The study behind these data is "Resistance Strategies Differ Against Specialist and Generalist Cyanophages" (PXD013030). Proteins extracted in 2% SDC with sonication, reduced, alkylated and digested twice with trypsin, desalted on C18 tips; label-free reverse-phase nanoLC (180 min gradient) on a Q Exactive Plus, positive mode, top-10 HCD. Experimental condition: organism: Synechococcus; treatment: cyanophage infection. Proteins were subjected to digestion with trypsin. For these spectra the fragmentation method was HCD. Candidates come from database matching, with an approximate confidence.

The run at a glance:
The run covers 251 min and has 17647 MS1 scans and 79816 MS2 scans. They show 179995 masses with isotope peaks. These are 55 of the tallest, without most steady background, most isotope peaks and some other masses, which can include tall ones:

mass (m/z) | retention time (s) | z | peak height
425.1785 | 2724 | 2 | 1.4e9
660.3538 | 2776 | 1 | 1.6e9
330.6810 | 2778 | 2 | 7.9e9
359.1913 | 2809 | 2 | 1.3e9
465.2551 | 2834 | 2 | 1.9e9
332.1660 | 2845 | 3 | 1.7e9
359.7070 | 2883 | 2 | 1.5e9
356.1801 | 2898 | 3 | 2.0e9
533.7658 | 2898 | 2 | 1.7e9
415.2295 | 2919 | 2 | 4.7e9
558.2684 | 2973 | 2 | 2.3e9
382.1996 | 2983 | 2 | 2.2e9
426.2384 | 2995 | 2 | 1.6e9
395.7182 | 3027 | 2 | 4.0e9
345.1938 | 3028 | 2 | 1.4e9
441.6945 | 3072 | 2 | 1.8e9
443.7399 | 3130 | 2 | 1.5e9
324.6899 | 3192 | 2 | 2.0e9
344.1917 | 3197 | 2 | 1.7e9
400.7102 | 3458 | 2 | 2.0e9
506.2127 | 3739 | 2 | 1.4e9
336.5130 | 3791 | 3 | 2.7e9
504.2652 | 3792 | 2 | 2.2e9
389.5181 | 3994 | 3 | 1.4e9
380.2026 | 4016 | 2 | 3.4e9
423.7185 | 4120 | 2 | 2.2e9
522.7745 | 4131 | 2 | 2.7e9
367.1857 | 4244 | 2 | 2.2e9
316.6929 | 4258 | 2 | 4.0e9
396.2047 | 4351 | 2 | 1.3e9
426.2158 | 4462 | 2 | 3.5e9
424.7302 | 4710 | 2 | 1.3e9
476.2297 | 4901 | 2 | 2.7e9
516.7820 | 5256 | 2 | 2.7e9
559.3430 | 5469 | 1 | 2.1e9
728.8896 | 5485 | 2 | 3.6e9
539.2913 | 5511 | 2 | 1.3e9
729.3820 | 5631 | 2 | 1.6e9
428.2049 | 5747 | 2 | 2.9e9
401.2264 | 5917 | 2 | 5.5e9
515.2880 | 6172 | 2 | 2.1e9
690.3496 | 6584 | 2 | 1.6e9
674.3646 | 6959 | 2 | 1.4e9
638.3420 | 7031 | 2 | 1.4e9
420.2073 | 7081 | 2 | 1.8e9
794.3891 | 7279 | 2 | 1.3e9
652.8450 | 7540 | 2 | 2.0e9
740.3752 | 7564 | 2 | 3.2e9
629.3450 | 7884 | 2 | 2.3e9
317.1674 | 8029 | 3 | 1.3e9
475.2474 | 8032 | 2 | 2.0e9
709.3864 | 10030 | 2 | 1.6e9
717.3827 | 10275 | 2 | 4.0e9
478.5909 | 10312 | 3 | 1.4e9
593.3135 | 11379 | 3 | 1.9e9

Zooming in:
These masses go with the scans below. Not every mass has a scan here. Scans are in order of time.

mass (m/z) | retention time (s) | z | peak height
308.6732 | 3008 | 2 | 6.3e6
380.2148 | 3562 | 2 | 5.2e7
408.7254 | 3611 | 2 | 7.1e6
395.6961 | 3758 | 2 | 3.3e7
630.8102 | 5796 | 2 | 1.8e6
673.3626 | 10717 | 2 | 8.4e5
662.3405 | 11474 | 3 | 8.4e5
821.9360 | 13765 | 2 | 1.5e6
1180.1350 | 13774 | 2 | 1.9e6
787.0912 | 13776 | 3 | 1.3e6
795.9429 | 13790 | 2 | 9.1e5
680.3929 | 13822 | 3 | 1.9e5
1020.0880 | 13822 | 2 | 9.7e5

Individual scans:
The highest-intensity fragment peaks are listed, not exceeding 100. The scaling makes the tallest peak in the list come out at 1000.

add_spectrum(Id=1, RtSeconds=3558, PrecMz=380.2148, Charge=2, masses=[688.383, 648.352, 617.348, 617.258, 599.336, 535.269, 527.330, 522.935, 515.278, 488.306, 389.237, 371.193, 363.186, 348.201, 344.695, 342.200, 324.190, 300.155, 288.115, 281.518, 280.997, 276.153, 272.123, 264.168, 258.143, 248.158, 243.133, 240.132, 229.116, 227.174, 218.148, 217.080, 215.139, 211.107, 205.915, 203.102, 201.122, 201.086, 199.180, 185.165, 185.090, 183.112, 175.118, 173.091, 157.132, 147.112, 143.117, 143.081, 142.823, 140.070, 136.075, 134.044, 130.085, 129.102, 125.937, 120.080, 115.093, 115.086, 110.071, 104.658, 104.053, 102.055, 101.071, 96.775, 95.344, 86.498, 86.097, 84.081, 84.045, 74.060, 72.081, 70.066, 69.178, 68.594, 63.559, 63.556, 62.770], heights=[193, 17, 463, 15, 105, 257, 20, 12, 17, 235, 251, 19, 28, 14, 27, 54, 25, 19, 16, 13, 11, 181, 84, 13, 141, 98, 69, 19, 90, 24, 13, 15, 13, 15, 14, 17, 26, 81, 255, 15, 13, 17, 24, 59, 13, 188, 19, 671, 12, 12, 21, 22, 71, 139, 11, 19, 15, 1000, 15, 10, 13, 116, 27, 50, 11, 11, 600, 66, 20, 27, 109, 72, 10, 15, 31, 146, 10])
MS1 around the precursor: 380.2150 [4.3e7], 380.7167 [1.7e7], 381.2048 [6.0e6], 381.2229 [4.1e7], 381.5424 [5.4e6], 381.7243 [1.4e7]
Putative peptide: AAEVLEK
Confidence: 99%
Not ruled out: none close
Annotation:
| m/z | ion |
|---|---|
| 72.081 | V immonium |
| 84.045 | E-H2O immonium |
| 84.081 | K-NH3 immonium |
| 86.097 | L/I immonium |
| 102.055 | E immonium |
| 115.086 | a2 |
| 129.102 | y1-H2O |
| 130.085 | y1-NH3 |
| 143.081 | b2 |
| 147.112 | y1 |
| 173.091 | int. AE-CO |
| 201.086 | int. AE |
| 201.122 | int. EV-CO |
| 211.107 | int. EV-H2O |
| 215.139 | int. LE-CO |
| 229.116 | int. EV |
| 243.133 | int. LE |
| 258.143 | y2-H2O |
| 272.123 | b3 |
| 276.153 | y2 |
| 300.155 | int. AEV |
| 324.190 | int. EVL-H2O |
| 342.200 | int. EVL |
| 344.695 | y6++ |
| 371.193 | b4 |
| 389.237 | y3 |
| 488.306 | y4 |
| 599.336 | y5-H2O |
| 617.348 | y5 |
| 688.383 | y6 |

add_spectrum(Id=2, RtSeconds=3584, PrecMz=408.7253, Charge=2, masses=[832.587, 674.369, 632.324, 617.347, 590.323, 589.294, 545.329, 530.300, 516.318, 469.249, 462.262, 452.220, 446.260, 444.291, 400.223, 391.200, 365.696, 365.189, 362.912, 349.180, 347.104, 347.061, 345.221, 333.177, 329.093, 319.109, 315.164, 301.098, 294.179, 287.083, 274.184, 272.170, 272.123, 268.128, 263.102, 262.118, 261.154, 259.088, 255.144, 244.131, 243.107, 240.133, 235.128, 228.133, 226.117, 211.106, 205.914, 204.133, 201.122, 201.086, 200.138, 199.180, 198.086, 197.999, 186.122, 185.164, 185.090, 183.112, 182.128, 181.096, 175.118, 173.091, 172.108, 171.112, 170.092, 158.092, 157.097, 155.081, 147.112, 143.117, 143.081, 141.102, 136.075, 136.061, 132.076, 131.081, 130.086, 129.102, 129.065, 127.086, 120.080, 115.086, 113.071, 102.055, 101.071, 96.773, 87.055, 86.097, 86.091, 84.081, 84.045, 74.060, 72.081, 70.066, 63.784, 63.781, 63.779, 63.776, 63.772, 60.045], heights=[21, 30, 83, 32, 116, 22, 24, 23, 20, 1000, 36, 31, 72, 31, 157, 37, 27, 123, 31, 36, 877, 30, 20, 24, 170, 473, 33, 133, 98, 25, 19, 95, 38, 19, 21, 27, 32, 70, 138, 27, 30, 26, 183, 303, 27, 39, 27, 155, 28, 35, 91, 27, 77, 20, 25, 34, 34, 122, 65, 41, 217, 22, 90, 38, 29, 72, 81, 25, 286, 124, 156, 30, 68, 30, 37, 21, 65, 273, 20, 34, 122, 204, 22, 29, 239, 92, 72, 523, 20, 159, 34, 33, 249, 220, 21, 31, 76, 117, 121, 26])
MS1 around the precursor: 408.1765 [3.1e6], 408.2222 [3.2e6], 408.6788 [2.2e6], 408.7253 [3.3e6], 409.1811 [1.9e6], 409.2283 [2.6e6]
Against scan 1, this peptide measures about 57.02 Da heavier. Recurring here: that scan's b2, b3 and y1. Moved by the same mass: that scan's y2 to 333.177, y3 to 446.260, y4 to 545.329, y5 to 674.369.
Putative peptide: AAEVLE(+57.02)K
Confidence: 70%
Not ruled out: none of these (confidence 30%)
Annotation:
| m/z | ion |
|---|---|
| 72.081 | V immonium |
| 84.045 | E-H2O immonium |
| 84.081 | K-NH3 immonium |
| 86.097 | L/I immonium |
| 102.055 | E immonium |
| 115.086 | a2 |
| 129.102 | y1-H2O |
| 130.086 | y1-NH3 |
| 143.081 | b2 |
| 147.112 | y1 |
| 244.131 | a3 |
| 272.123 | b3 |
| 315.164 | y2-H2O |
| 333.177 | y2 |
| 446.260 | y3 |
| 545.329 | y4 |
| 674.369 | y5 |

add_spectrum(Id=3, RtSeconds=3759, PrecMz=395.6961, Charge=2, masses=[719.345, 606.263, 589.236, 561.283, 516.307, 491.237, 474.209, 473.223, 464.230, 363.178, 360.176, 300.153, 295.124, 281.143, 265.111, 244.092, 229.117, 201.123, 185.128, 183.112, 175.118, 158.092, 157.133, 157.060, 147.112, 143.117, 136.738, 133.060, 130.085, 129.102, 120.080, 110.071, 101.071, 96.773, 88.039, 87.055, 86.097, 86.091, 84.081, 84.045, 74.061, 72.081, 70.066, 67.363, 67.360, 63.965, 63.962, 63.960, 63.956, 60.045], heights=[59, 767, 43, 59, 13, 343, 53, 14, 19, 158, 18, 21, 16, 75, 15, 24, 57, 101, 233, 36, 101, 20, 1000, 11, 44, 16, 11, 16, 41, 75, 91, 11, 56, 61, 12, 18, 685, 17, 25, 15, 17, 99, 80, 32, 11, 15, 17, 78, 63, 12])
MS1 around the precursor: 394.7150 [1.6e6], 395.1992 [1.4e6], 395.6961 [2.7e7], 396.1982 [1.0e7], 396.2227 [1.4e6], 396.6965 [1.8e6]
Putative peptide: ALDQGMR
Confidence: 95%
Not ruled out: none close
Annotation:
| m/z | ion |
|---|---|
| 84.045 | Q-NH3 immonium |
| 86.097 | L/I immonium |
| 88.039 | D immonium |
| 101.071 | Q immonium |
| 157.133 | a2 |
| 158.092 | y1-NH3 |
| 175.118 | y1 |
| 185.128 | b2 |
| 201.123 | int. LD-CO |
| 229.117 | int. LD |
| 244.092 | int. DQ |
| 295.124 | y5-NH3++ |
| 300.153 | b3 |
| 360.176 | y6++ |
| 363.178 | y3 |
| 473.223 | y4-H2O |
| 474.209 | y4-NH3 |
| 491.237 | y4 |
| 589.236 | y5-NH3 |
| 606.263 | y5 |
| 719.345 | y6 |

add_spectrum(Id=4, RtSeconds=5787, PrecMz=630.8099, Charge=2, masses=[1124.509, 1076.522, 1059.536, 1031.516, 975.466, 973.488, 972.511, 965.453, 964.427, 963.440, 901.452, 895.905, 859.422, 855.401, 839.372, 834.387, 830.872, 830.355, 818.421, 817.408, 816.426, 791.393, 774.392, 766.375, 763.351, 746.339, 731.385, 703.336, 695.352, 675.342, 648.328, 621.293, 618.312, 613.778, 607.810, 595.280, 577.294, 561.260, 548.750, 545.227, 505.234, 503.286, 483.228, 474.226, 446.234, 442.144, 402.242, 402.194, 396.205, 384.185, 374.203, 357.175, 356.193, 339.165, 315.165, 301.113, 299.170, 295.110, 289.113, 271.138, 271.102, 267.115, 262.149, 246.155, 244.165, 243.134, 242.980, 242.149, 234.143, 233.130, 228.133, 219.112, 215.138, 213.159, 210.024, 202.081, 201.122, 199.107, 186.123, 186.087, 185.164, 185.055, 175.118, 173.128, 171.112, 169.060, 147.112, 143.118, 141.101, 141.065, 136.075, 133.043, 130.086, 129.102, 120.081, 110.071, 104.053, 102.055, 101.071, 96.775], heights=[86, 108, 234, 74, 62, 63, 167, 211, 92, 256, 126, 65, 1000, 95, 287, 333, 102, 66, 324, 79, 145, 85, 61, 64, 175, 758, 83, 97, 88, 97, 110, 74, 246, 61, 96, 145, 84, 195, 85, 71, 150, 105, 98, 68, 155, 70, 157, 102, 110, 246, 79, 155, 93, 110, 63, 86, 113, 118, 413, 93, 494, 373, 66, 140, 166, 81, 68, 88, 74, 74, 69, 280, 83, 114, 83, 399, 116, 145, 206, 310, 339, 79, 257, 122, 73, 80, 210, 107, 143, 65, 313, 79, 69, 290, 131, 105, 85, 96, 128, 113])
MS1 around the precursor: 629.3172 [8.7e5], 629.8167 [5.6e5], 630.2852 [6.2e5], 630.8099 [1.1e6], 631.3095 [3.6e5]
Putative peptide: SNSIINADAEAR
Confidence: 99%
Not ruled out: none close
Annotation:
| m/z | ion |
|---|---|
| 102.055 | E immonium |
| 175.118 | y1 |
| 185.055 | b2-NH3 |
| 202.081 | b2 |
| 246.155 | y2 |
| 271.102 | b3-H2O |
| 289.113 | b3 |
| 299.170 | int. INA |
| 301.113 | int. NAD |
| 315.165 | int. NSI |
| 374.203 | a4 |
| 384.185 | b4-H2O |
| 402.194 | b4 |
| 446.234 | y4 |
| 561.260 | y5 |
| 746.339 | y7 |
| 859.422 | y8 |
| 972.511 | y9 |
| 1059.536 | y10 |

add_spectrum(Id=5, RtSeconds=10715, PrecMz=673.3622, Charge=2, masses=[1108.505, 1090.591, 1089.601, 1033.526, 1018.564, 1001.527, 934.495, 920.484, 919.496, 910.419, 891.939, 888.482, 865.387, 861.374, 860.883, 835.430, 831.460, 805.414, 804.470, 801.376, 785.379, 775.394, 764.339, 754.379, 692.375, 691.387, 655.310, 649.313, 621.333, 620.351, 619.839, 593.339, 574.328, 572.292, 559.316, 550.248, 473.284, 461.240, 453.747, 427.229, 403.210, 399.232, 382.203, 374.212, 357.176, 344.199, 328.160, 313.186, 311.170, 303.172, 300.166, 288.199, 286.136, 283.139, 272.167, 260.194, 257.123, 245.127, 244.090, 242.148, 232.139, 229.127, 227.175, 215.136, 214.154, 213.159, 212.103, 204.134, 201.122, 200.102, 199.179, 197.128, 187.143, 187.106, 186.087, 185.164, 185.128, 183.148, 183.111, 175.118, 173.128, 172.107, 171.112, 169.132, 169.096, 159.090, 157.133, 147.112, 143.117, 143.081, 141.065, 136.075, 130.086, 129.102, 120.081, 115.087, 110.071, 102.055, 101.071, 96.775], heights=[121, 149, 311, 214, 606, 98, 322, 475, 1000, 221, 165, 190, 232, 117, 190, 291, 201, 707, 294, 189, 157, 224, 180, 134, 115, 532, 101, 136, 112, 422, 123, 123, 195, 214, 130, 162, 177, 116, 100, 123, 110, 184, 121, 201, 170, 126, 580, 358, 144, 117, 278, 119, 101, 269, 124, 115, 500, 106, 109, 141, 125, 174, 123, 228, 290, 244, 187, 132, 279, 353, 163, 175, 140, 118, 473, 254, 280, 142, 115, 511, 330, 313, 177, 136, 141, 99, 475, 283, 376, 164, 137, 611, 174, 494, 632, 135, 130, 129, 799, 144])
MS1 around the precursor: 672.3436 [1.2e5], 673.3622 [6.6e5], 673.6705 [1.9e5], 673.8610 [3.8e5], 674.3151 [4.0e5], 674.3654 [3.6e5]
Putative peptide: GGAAAVDLAFVAAGR
Confidence: 99%
Not ruled out: none close
Annotation:
| m/z | ion |
|---|---|
| 120.081 | F immonium |
| 175.118 | y1 |
| 186.087 | b3 |
| 200.102 | int. GAA |
| 229.127 | a4 |
| 232.139 | y2 |
| 242.148 | int. AAV |
| 257.123 | b4 |
| 286.136 | int. AVD |
| 300.166 | a5 |
| 313.186 | int. AAAV |
| 328.160 | b5 |
| 357.176 | int. AAVD |
| 374.212 | y4 |
| 399.232 | a6 |
| 427.229 | b6 |
| 473.284 | y5 |
| 620.351 | y6 |
| 691.387 | y7 |
| 804.470 | y8 |
| 919.496 | y9 |
| 1018.564 | y10 |
| 1089.601 | y11 |

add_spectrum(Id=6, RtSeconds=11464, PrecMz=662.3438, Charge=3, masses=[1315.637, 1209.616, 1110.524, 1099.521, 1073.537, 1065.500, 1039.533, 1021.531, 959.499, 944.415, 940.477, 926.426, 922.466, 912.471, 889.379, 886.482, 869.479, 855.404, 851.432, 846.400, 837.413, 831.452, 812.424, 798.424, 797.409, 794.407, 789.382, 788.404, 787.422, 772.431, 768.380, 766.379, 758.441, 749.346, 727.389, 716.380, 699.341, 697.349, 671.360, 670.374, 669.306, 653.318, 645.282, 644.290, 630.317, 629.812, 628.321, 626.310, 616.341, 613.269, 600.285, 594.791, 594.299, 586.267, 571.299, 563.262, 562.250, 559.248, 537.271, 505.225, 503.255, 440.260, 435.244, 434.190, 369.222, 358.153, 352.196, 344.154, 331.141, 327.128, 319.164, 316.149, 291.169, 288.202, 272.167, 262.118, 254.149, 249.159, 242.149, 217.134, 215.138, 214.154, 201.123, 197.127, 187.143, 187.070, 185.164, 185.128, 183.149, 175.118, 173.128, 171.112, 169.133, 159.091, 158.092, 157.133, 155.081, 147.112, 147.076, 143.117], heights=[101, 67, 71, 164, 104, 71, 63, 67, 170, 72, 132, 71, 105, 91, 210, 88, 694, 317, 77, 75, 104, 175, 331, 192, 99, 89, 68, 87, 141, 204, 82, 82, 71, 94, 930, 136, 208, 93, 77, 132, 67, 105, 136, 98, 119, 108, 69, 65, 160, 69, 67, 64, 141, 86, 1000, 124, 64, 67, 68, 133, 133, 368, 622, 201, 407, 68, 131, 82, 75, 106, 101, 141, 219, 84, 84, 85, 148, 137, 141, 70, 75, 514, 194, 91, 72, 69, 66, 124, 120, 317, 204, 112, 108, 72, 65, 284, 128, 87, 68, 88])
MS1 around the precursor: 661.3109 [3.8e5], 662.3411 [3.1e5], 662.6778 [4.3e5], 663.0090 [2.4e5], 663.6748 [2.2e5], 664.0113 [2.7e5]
Putative peptide: YGHLDLLFNNAGVMAPPR
Confidence: 90%
Not ruled out: none close
Annotation:
| m/z | ion |
|---|---|
| 158.092 | y1-NH3 |
| 175.118 | y1 |
| 272.167 | y2 |
| 352.196 | y3-NH3 |
| 358.153 | b3 |
| 369.222 | y3 |
| 440.260 | y4 |
| 537.271 | b9++ |
| 571.299 | y5 |
| 586.267 | b5 |
| 594.299 | b10++ |
| 629.812 | b11++ |
| 630.317 | b11++ 13C |
| 670.374 | y6 |
| 699.341 | b6 |
| 727.389 | y7 |
| 794.407 | b7-H2O |
| 798.424 | y8 |
| 812.424 | b7 |
| 912.471 | y9 |
| 959.499 | b8 |
| 1073.537 | b9 |
| 1315.637 | b12 |

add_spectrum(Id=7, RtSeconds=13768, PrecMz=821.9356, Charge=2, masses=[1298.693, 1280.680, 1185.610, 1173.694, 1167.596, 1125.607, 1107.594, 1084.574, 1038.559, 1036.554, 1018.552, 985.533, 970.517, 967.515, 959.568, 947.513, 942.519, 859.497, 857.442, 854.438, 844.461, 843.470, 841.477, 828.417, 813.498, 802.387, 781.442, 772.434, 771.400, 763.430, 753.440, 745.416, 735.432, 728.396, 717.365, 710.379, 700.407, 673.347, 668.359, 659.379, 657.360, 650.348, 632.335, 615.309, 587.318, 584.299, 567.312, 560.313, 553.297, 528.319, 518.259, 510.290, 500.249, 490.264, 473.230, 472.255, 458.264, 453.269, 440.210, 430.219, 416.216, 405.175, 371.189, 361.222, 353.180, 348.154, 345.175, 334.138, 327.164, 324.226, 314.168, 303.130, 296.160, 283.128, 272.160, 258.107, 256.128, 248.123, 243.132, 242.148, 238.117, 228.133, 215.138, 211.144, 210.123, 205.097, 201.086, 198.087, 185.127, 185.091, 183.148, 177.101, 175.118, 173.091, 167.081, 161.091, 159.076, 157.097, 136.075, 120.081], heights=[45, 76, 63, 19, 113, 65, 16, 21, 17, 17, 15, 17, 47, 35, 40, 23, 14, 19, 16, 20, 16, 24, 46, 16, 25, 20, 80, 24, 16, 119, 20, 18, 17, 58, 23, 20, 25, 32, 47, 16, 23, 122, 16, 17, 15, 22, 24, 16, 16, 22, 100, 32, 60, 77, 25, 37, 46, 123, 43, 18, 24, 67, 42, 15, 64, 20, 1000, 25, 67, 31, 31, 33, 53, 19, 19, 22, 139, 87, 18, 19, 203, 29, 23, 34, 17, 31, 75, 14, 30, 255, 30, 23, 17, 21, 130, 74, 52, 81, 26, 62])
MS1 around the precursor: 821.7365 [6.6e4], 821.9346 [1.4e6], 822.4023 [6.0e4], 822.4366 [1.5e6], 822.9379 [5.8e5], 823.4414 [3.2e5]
Putative peptide: EALGFPLLEGGTLPSAA
Confidence: 99%
Not ruled out: none close
Annotation:
| m/z | ion |
|---|---|
| 120.081 | F immonium |
| 157.097 | int. PS-CO |
| 159.076 | int. GT |
| 161.091 | y2 |
| 167.081 | int. PS-H2O |
| 173.091 | a2 |
| 177.101 | int. GF-CO |
| 183.148 | int. PL-CO |
| 185.091 | int. PS |
| 185.127 | int. AL |
| 201.086 | b2 |
| 205.097 | int. GF |
| 211.144 | int. PL |
| 215.138 | int. TL |
| 238.117 | int. PSA-H2O |
| 242.148 | int. ALG |
| 243.132 | int. LE |
| 248.123 | y3 |
| 256.128 | int. PSA |
| 272.160 | int. GTL |
| 296.160 | b3-H2O |
| 314.168 | b3 |
| 324.226 | int. PLL |
| 327.164 | y4-H2O |
| 345.175 | y4 |
| 353.180 | b4-H2O |
| 371.189 | b4 |
| 453.269 | int. PLLE |
| 458.264 | y5 |
| 490.264 | a5 |
| 500.249 | b5-H2O |
| 510.290 | int. PLLEG |
| 518.259 | b5 |
| 567.312 | int. PLLEGG |
| 587.318 | a6 |
| 615.309 | b6 |
| 673.347 | y8 |
| 710.379 | b7-H2O |
| 728.396 | b7 |
| 802.387 | y9 |
| 841.477 | b8 |
| 942.519 | a9 |
| 970.517 | b9 |
| 1107.594 | y12-H2O |
| 1125.607 | y12 |
| 1167.596 | b12-H2O |
| 1185.610 | b12 |
| 1280.680 | b13-H2O |
| 1298.693 | b13 |

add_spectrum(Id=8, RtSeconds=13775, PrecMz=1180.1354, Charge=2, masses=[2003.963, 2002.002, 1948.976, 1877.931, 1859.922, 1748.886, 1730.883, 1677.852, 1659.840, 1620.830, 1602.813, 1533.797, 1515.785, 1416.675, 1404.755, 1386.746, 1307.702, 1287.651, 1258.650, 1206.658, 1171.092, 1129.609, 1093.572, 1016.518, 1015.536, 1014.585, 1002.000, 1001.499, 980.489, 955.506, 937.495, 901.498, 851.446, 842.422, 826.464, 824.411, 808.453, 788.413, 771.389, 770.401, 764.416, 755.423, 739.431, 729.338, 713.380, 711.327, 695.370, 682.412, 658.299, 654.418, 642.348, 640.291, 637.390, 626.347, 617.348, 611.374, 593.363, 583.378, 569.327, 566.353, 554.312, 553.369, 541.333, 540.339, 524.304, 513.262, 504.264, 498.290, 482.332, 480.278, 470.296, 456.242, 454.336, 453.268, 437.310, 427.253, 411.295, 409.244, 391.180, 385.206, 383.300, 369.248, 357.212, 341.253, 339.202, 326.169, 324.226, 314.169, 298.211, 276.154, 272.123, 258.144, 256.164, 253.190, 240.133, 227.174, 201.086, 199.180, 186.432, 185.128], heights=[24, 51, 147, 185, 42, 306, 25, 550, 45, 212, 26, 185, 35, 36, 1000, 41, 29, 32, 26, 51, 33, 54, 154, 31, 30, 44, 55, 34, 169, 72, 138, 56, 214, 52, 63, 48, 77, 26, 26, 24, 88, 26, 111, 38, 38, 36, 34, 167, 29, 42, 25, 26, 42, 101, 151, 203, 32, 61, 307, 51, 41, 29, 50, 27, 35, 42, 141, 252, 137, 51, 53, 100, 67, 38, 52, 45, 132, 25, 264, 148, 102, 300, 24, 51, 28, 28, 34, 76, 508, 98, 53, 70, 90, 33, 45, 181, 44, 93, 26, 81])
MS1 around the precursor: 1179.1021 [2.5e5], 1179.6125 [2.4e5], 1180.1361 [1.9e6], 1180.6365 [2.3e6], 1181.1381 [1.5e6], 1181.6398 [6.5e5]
Putative peptide: LIALAEAGSEPTLLESFLIDEK
Confidence: 99%
Not ruled out: none close
Annotation:
| m/z | ion |
|---|---|
| 185.128 | int. IA |
| 199.180 | a2 |
| 201.086 | int. AE |
| 227.174 | b2 |
| 256.164 | int. ALA |
| 258.144 | y2-H2O |
| 272.123 | int. AEA |
| 276.154 | y2 |
| 298.211 | b3 |
| 314.169 | int. LAE |
| 369.248 | int. IALA |
| 383.300 | a4 |
| 385.206 | int. ALAE |
| 391.180 | y3 |
| 411.295 | b4 |
| 454.336 | a5 |
| 482.332 | b5 |
| 504.264 | y4 |
| 554.312 | int. PTLLE |
| 583.378 | a6 |
| 593.363 | b6-H2O |
| 611.374 | b6 |
| 617.348 | y5 |
| 654.418 | a7 |
| 682.412 | b7 |
| 739.431 | b8 |
| 764.416 | y6 |
| 808.453 | b9-H2O |
| 826.464 | b9 |
| 851.446 | y7 |
| 937.495 | b10-H2O |
| 955.506 | b10 |
| 980.489 | y8 |
| 1093.572 | y9 |
| 1206.658 | y10 |
| 1307.702 | y11 |
| 1386.746 | y12-H2O |
| 1404.755 | y12 |
| 1515.785 | y13-H2O |
| 1533.797 | y13 |
| 1602.813 | y14-H2O |
| 1620.830 | y14 |
| 1659.840 | y15-H2O |
| 1677.852 | y15 |
| 1730.883 | y16-H2O |
| 1748.886 | y16 |
| 1859.922 | y17-H2O |
| 1877.931 | y17 |
| 1948.976 | y18 |

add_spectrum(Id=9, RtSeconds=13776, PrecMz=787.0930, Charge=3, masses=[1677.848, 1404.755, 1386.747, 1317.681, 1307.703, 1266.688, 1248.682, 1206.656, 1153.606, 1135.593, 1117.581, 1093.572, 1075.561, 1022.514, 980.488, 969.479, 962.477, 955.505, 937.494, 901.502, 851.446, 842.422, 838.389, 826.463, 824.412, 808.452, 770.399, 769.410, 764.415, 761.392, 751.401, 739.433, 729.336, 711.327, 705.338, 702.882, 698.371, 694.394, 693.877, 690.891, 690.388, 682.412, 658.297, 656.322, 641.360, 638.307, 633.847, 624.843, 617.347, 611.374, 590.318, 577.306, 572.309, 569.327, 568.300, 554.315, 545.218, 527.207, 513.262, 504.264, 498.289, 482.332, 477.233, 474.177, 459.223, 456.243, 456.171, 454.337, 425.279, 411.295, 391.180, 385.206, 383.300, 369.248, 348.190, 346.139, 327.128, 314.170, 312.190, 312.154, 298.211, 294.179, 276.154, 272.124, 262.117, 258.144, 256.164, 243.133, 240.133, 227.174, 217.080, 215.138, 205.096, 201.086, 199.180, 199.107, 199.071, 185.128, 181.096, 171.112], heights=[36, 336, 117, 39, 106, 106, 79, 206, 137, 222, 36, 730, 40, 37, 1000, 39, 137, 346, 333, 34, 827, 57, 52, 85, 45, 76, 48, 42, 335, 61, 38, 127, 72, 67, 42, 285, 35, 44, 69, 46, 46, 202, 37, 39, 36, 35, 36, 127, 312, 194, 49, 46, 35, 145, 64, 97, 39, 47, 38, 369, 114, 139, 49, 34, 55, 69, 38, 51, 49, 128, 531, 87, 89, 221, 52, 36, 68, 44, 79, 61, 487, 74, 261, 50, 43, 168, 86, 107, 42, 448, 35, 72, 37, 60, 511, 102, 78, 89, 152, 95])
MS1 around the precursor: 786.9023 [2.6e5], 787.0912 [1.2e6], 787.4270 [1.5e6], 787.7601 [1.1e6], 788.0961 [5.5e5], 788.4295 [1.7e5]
The same neutral mass as scan 8, at another charge and at about the same time. The peaks in common include that scan's y6, y7, y8, y9, y10, y11, y12 and y15.
Putative peptide: LIALAEAGSEPTLLESFLIDEK
Confidence: 99%
Not ruled out: none close
Annotation:
| m/z | ion |
|---|---|
| 171.112 | int. PT-CO |
| 181.096 | int. PT-H2O |
| 185.128 | int. IA |
| 199.071 | int. SE-H2O |
| 199.107 | int. PT |
| 199.180 | a2 |
| 201.086 | int. AE |
| 215.138 | int. TL |
| 217.080 | int. SE |
| 227.174 | b2 |
| 243.133 | int. LE |
| 256.164 | int. ALA |
| 258.144 | y2-H2O |
| 272.124 | int. AEA |
| 276.154 | y2 |
| 294.179 | int. PTL-H2O |
| 298.211 | b3 |
| 312.190 | int. PTL |
| 314.170 | int. LAE |
| 348.190 | int. SFL |
| 369.248 | int. IALA |
| 383.300 | a4 |
| 385.206 | int. ALAE |
| 391.180 | y3 |
| 411.295 | b4 |
| 454.337 | a5 |
| 477.233 | int. LESF |
| 482.332 | b5 |
| 504.264 | y4 |
| 554.315 | int. PTLLE |
| 611.374 | b6 |
| 617.347 | y5 |
| 682.412 | b7 |
| 693.877 | y12-H2O++ |
| 702.882 | y12++ |
| 739.433 | b8 |
| 764.415 | y6 |
| 808.452 | b9-H2O |
| 826.463 | b9 |
| 851.446 | y7 |
| 937.494 | b10-H2O |
| 955.505 | b10 |
| 962.477 | y8-H2O |
| 980.488 | y8 |
| 1022.514 | y19-H2O++ |
| 1075.561 | y9-H2O |
| 1093.572 | y9 |
| 1135.593 | b12-H2O |
| 1153.606 | b12 |
| 1206.656 | y10 |
| 1248.682 | b13-H2O |
| 1266.688 | b13 |
| 1307.703 | y11 |
| 1386.747 | y12-H2O |
| 1404.755 | y12 |
| 1677.848 | y15 |

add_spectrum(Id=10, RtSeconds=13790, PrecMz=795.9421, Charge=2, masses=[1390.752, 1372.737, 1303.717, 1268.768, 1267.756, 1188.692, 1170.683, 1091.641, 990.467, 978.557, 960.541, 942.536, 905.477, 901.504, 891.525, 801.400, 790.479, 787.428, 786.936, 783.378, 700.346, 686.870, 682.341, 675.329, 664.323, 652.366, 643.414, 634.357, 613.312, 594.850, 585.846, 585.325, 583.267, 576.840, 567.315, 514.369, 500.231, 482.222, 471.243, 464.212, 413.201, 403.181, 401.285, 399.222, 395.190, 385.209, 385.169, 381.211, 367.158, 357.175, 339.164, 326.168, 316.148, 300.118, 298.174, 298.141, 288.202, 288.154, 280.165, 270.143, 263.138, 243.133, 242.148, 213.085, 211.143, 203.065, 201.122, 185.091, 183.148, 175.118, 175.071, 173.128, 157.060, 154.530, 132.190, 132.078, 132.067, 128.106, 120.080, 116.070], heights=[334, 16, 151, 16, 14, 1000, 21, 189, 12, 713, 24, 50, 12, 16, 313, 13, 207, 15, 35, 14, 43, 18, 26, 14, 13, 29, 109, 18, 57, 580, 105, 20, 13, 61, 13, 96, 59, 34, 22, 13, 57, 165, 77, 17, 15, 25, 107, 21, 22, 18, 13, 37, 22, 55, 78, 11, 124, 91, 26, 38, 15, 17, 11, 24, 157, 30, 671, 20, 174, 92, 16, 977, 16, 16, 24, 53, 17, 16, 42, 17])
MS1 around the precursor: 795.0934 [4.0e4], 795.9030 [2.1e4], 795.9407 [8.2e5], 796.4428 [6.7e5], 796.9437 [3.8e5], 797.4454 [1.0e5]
Putative peptide: SLSDPLSTFELILR
Confidence: 99%
Not ruled out: none close
Annotation:
| m/z | ion |
|---|---|
| 120.080 | F immonium |
| 173.128 | a2 |
| 175.071 | int. SD-CO |
| 175.118 | y1 |
| 183.148 | int. PL-CO |
| 185.091 | int. DP-CO |
| 201.122 | b2 |
| 203.065 | int. SD |
| 211.143 | int. PL |
| 213.085 | int. DP |
| 243.133 | int. EL |
| 270.143 | b3-H2O |
| 280.165 | int. PLS-H2O |
| 288.154 | b3 |
| 288.202 | y2 |
| 298.141 | int. LSD-H2O |
| 298.174 | int. PLS |
| 300.118 | int. SDP |
| 316.148 | int. LSD |
| 326.168 | int. DPL |
| 385.169 | b4-H2O |
| 399.222 | int. PLST |
| 401.285 | y3 |
| 403.181 | b4 |
| 413.201 | int. LSDP |
| 482.222 | b5-H2O |
| 500.231 | b5 |
| 514.369 | y4 |
| 585.325 | a6 |
| 585.846 | y10-H2O++ |
| 594.850 | y10++ |
| 613.312 | b6 |
| 643.414 | y5 |
| 652.366 | y11++ |
| 675.329 | int. PLSTFE |
| 682.341 | b7-H2O |
| 686.870 | y12-H2O++ |
| 700.346 | b7 |
| 783.378 | b8-H2O |
| 786.936 | precursor-H2O++ |
| 787.428 | precursor-NH3++ |
| 790.479 | y6 |
| 801.400 | b8 |
| 891.525 | y7 |
| 960.541 | y8-H2O |
| 978.557 | y8 |
| 1091.641 | y9 |
| 1170.683 | y10-H2O |
| 1188.692 | y10 |
| 1303.717 | y11 |
| 1372.737 | y12-H2O |
| 1390.752 | y12 |

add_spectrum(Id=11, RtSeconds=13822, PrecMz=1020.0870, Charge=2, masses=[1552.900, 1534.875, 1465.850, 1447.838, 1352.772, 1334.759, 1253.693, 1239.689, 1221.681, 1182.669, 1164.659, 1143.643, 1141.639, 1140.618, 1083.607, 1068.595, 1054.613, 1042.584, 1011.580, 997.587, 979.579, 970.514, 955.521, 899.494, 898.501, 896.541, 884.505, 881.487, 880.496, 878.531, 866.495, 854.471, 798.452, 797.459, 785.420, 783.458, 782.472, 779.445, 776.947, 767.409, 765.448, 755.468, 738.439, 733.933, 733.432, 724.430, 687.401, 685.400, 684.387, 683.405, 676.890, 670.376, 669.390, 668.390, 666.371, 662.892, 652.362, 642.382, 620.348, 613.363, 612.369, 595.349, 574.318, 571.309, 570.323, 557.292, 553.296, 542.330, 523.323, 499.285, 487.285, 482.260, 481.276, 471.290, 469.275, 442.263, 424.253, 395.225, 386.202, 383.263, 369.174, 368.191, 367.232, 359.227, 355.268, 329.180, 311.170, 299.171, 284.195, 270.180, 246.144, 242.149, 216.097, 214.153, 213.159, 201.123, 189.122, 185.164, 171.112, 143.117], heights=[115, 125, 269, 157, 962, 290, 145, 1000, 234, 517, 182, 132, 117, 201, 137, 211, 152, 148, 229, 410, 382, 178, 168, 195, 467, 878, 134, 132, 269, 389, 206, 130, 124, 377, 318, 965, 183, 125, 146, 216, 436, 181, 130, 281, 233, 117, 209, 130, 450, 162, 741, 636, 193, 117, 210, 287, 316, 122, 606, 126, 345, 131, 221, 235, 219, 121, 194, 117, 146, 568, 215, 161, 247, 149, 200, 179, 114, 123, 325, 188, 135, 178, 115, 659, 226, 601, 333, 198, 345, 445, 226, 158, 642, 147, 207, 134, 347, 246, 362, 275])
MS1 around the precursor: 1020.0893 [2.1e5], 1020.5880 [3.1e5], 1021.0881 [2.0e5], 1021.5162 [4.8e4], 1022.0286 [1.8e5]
Putative peptide: VIGLGTELLTGQGILSQIGLG
Confidence: 99%
Not ruled out: none close
Annotation:
| m/z | ion |
|---|---|
| 171.112 | y2-H2O |
| 185.164 | a2 |
| 189.122 | y2 |
| 201.123 | int. LS |
| 213.159 | b2 |
| 214.153 | int. QI-CO |
| 216.097 | int. SQ |
| 242.149 | int. QI |
| 246.144 | y3 |
| 270.180 | b3 |
| 284.195 | int. IGL |
| 299.171 | int. QGI |
| 311.170 | int. LSQ-H2O |
| 329.180 | int. LSQ |
| 355.268 | a4 |
| 359.227 | y4 |
| 383.263 | b4 |
| 386.202 | int. SQIG |
| 442.263 | int. ILSQ |
| 487.285 | y5 |
| 523.323 | b6-H2O |
| 557.292 | y6-NH3 |
| 574.318 | y6 |
| 642.382 | a7 |
| 652.362 | b7-H2O |
| 669.390 | y7-H2O |
| 670.376 | b7 |
| 687.401 | y7 |
| 755.468 | a8 |
| 765.448 | b8-H2O |
| 782.472 | y8-H2O |
| 783.458 | b8 |
| 878.531 | b9-H2O |
| 896.541 | b9 |
| 979.579 | b10-H2O |
| 997.587 | b10 |
| 1011.580 | precursor-NH3++ |
| 1042.584 | y11 |
| 1054.613 | b11 |
| 1164.659 | b12-H2O |
| 1182.669 | b12 |
| 1221.681 | b13-H2O |
| 1239.689 | b13 |
| 1334.759 | b14-H2O |
| 1352.772 | b14 |
| 1447.838 | b15-H2O |
| 1465.850 | b15 |
| 1534.875 | b16-H2O |
| 1552.900 | b16 |

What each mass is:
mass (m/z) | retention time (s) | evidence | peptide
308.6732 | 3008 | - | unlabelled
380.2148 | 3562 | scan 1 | AAEVLEK
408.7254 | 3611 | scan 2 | AAEVLE(+57.02)K (uncertain)
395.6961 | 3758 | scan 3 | ALDQGMR
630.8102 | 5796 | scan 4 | SNSIINADAEAR
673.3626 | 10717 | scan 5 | GGAAAVDLAFVAAGR
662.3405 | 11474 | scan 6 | YGHLDLLFNNAGVMAPPR
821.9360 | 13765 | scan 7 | EALGFPLLEGGTLPSAA
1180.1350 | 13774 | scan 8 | LIALAEAGSEPTLLESFLIDEK
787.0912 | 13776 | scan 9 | LIALAEAGSEPTLLESFLIDEK
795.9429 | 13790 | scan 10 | SLSDPLSTFELILR
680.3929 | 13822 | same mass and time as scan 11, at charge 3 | VIGLGTELLTGQGILSQIGLG
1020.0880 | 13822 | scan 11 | VIGLGTELLTGQGILSQIGLG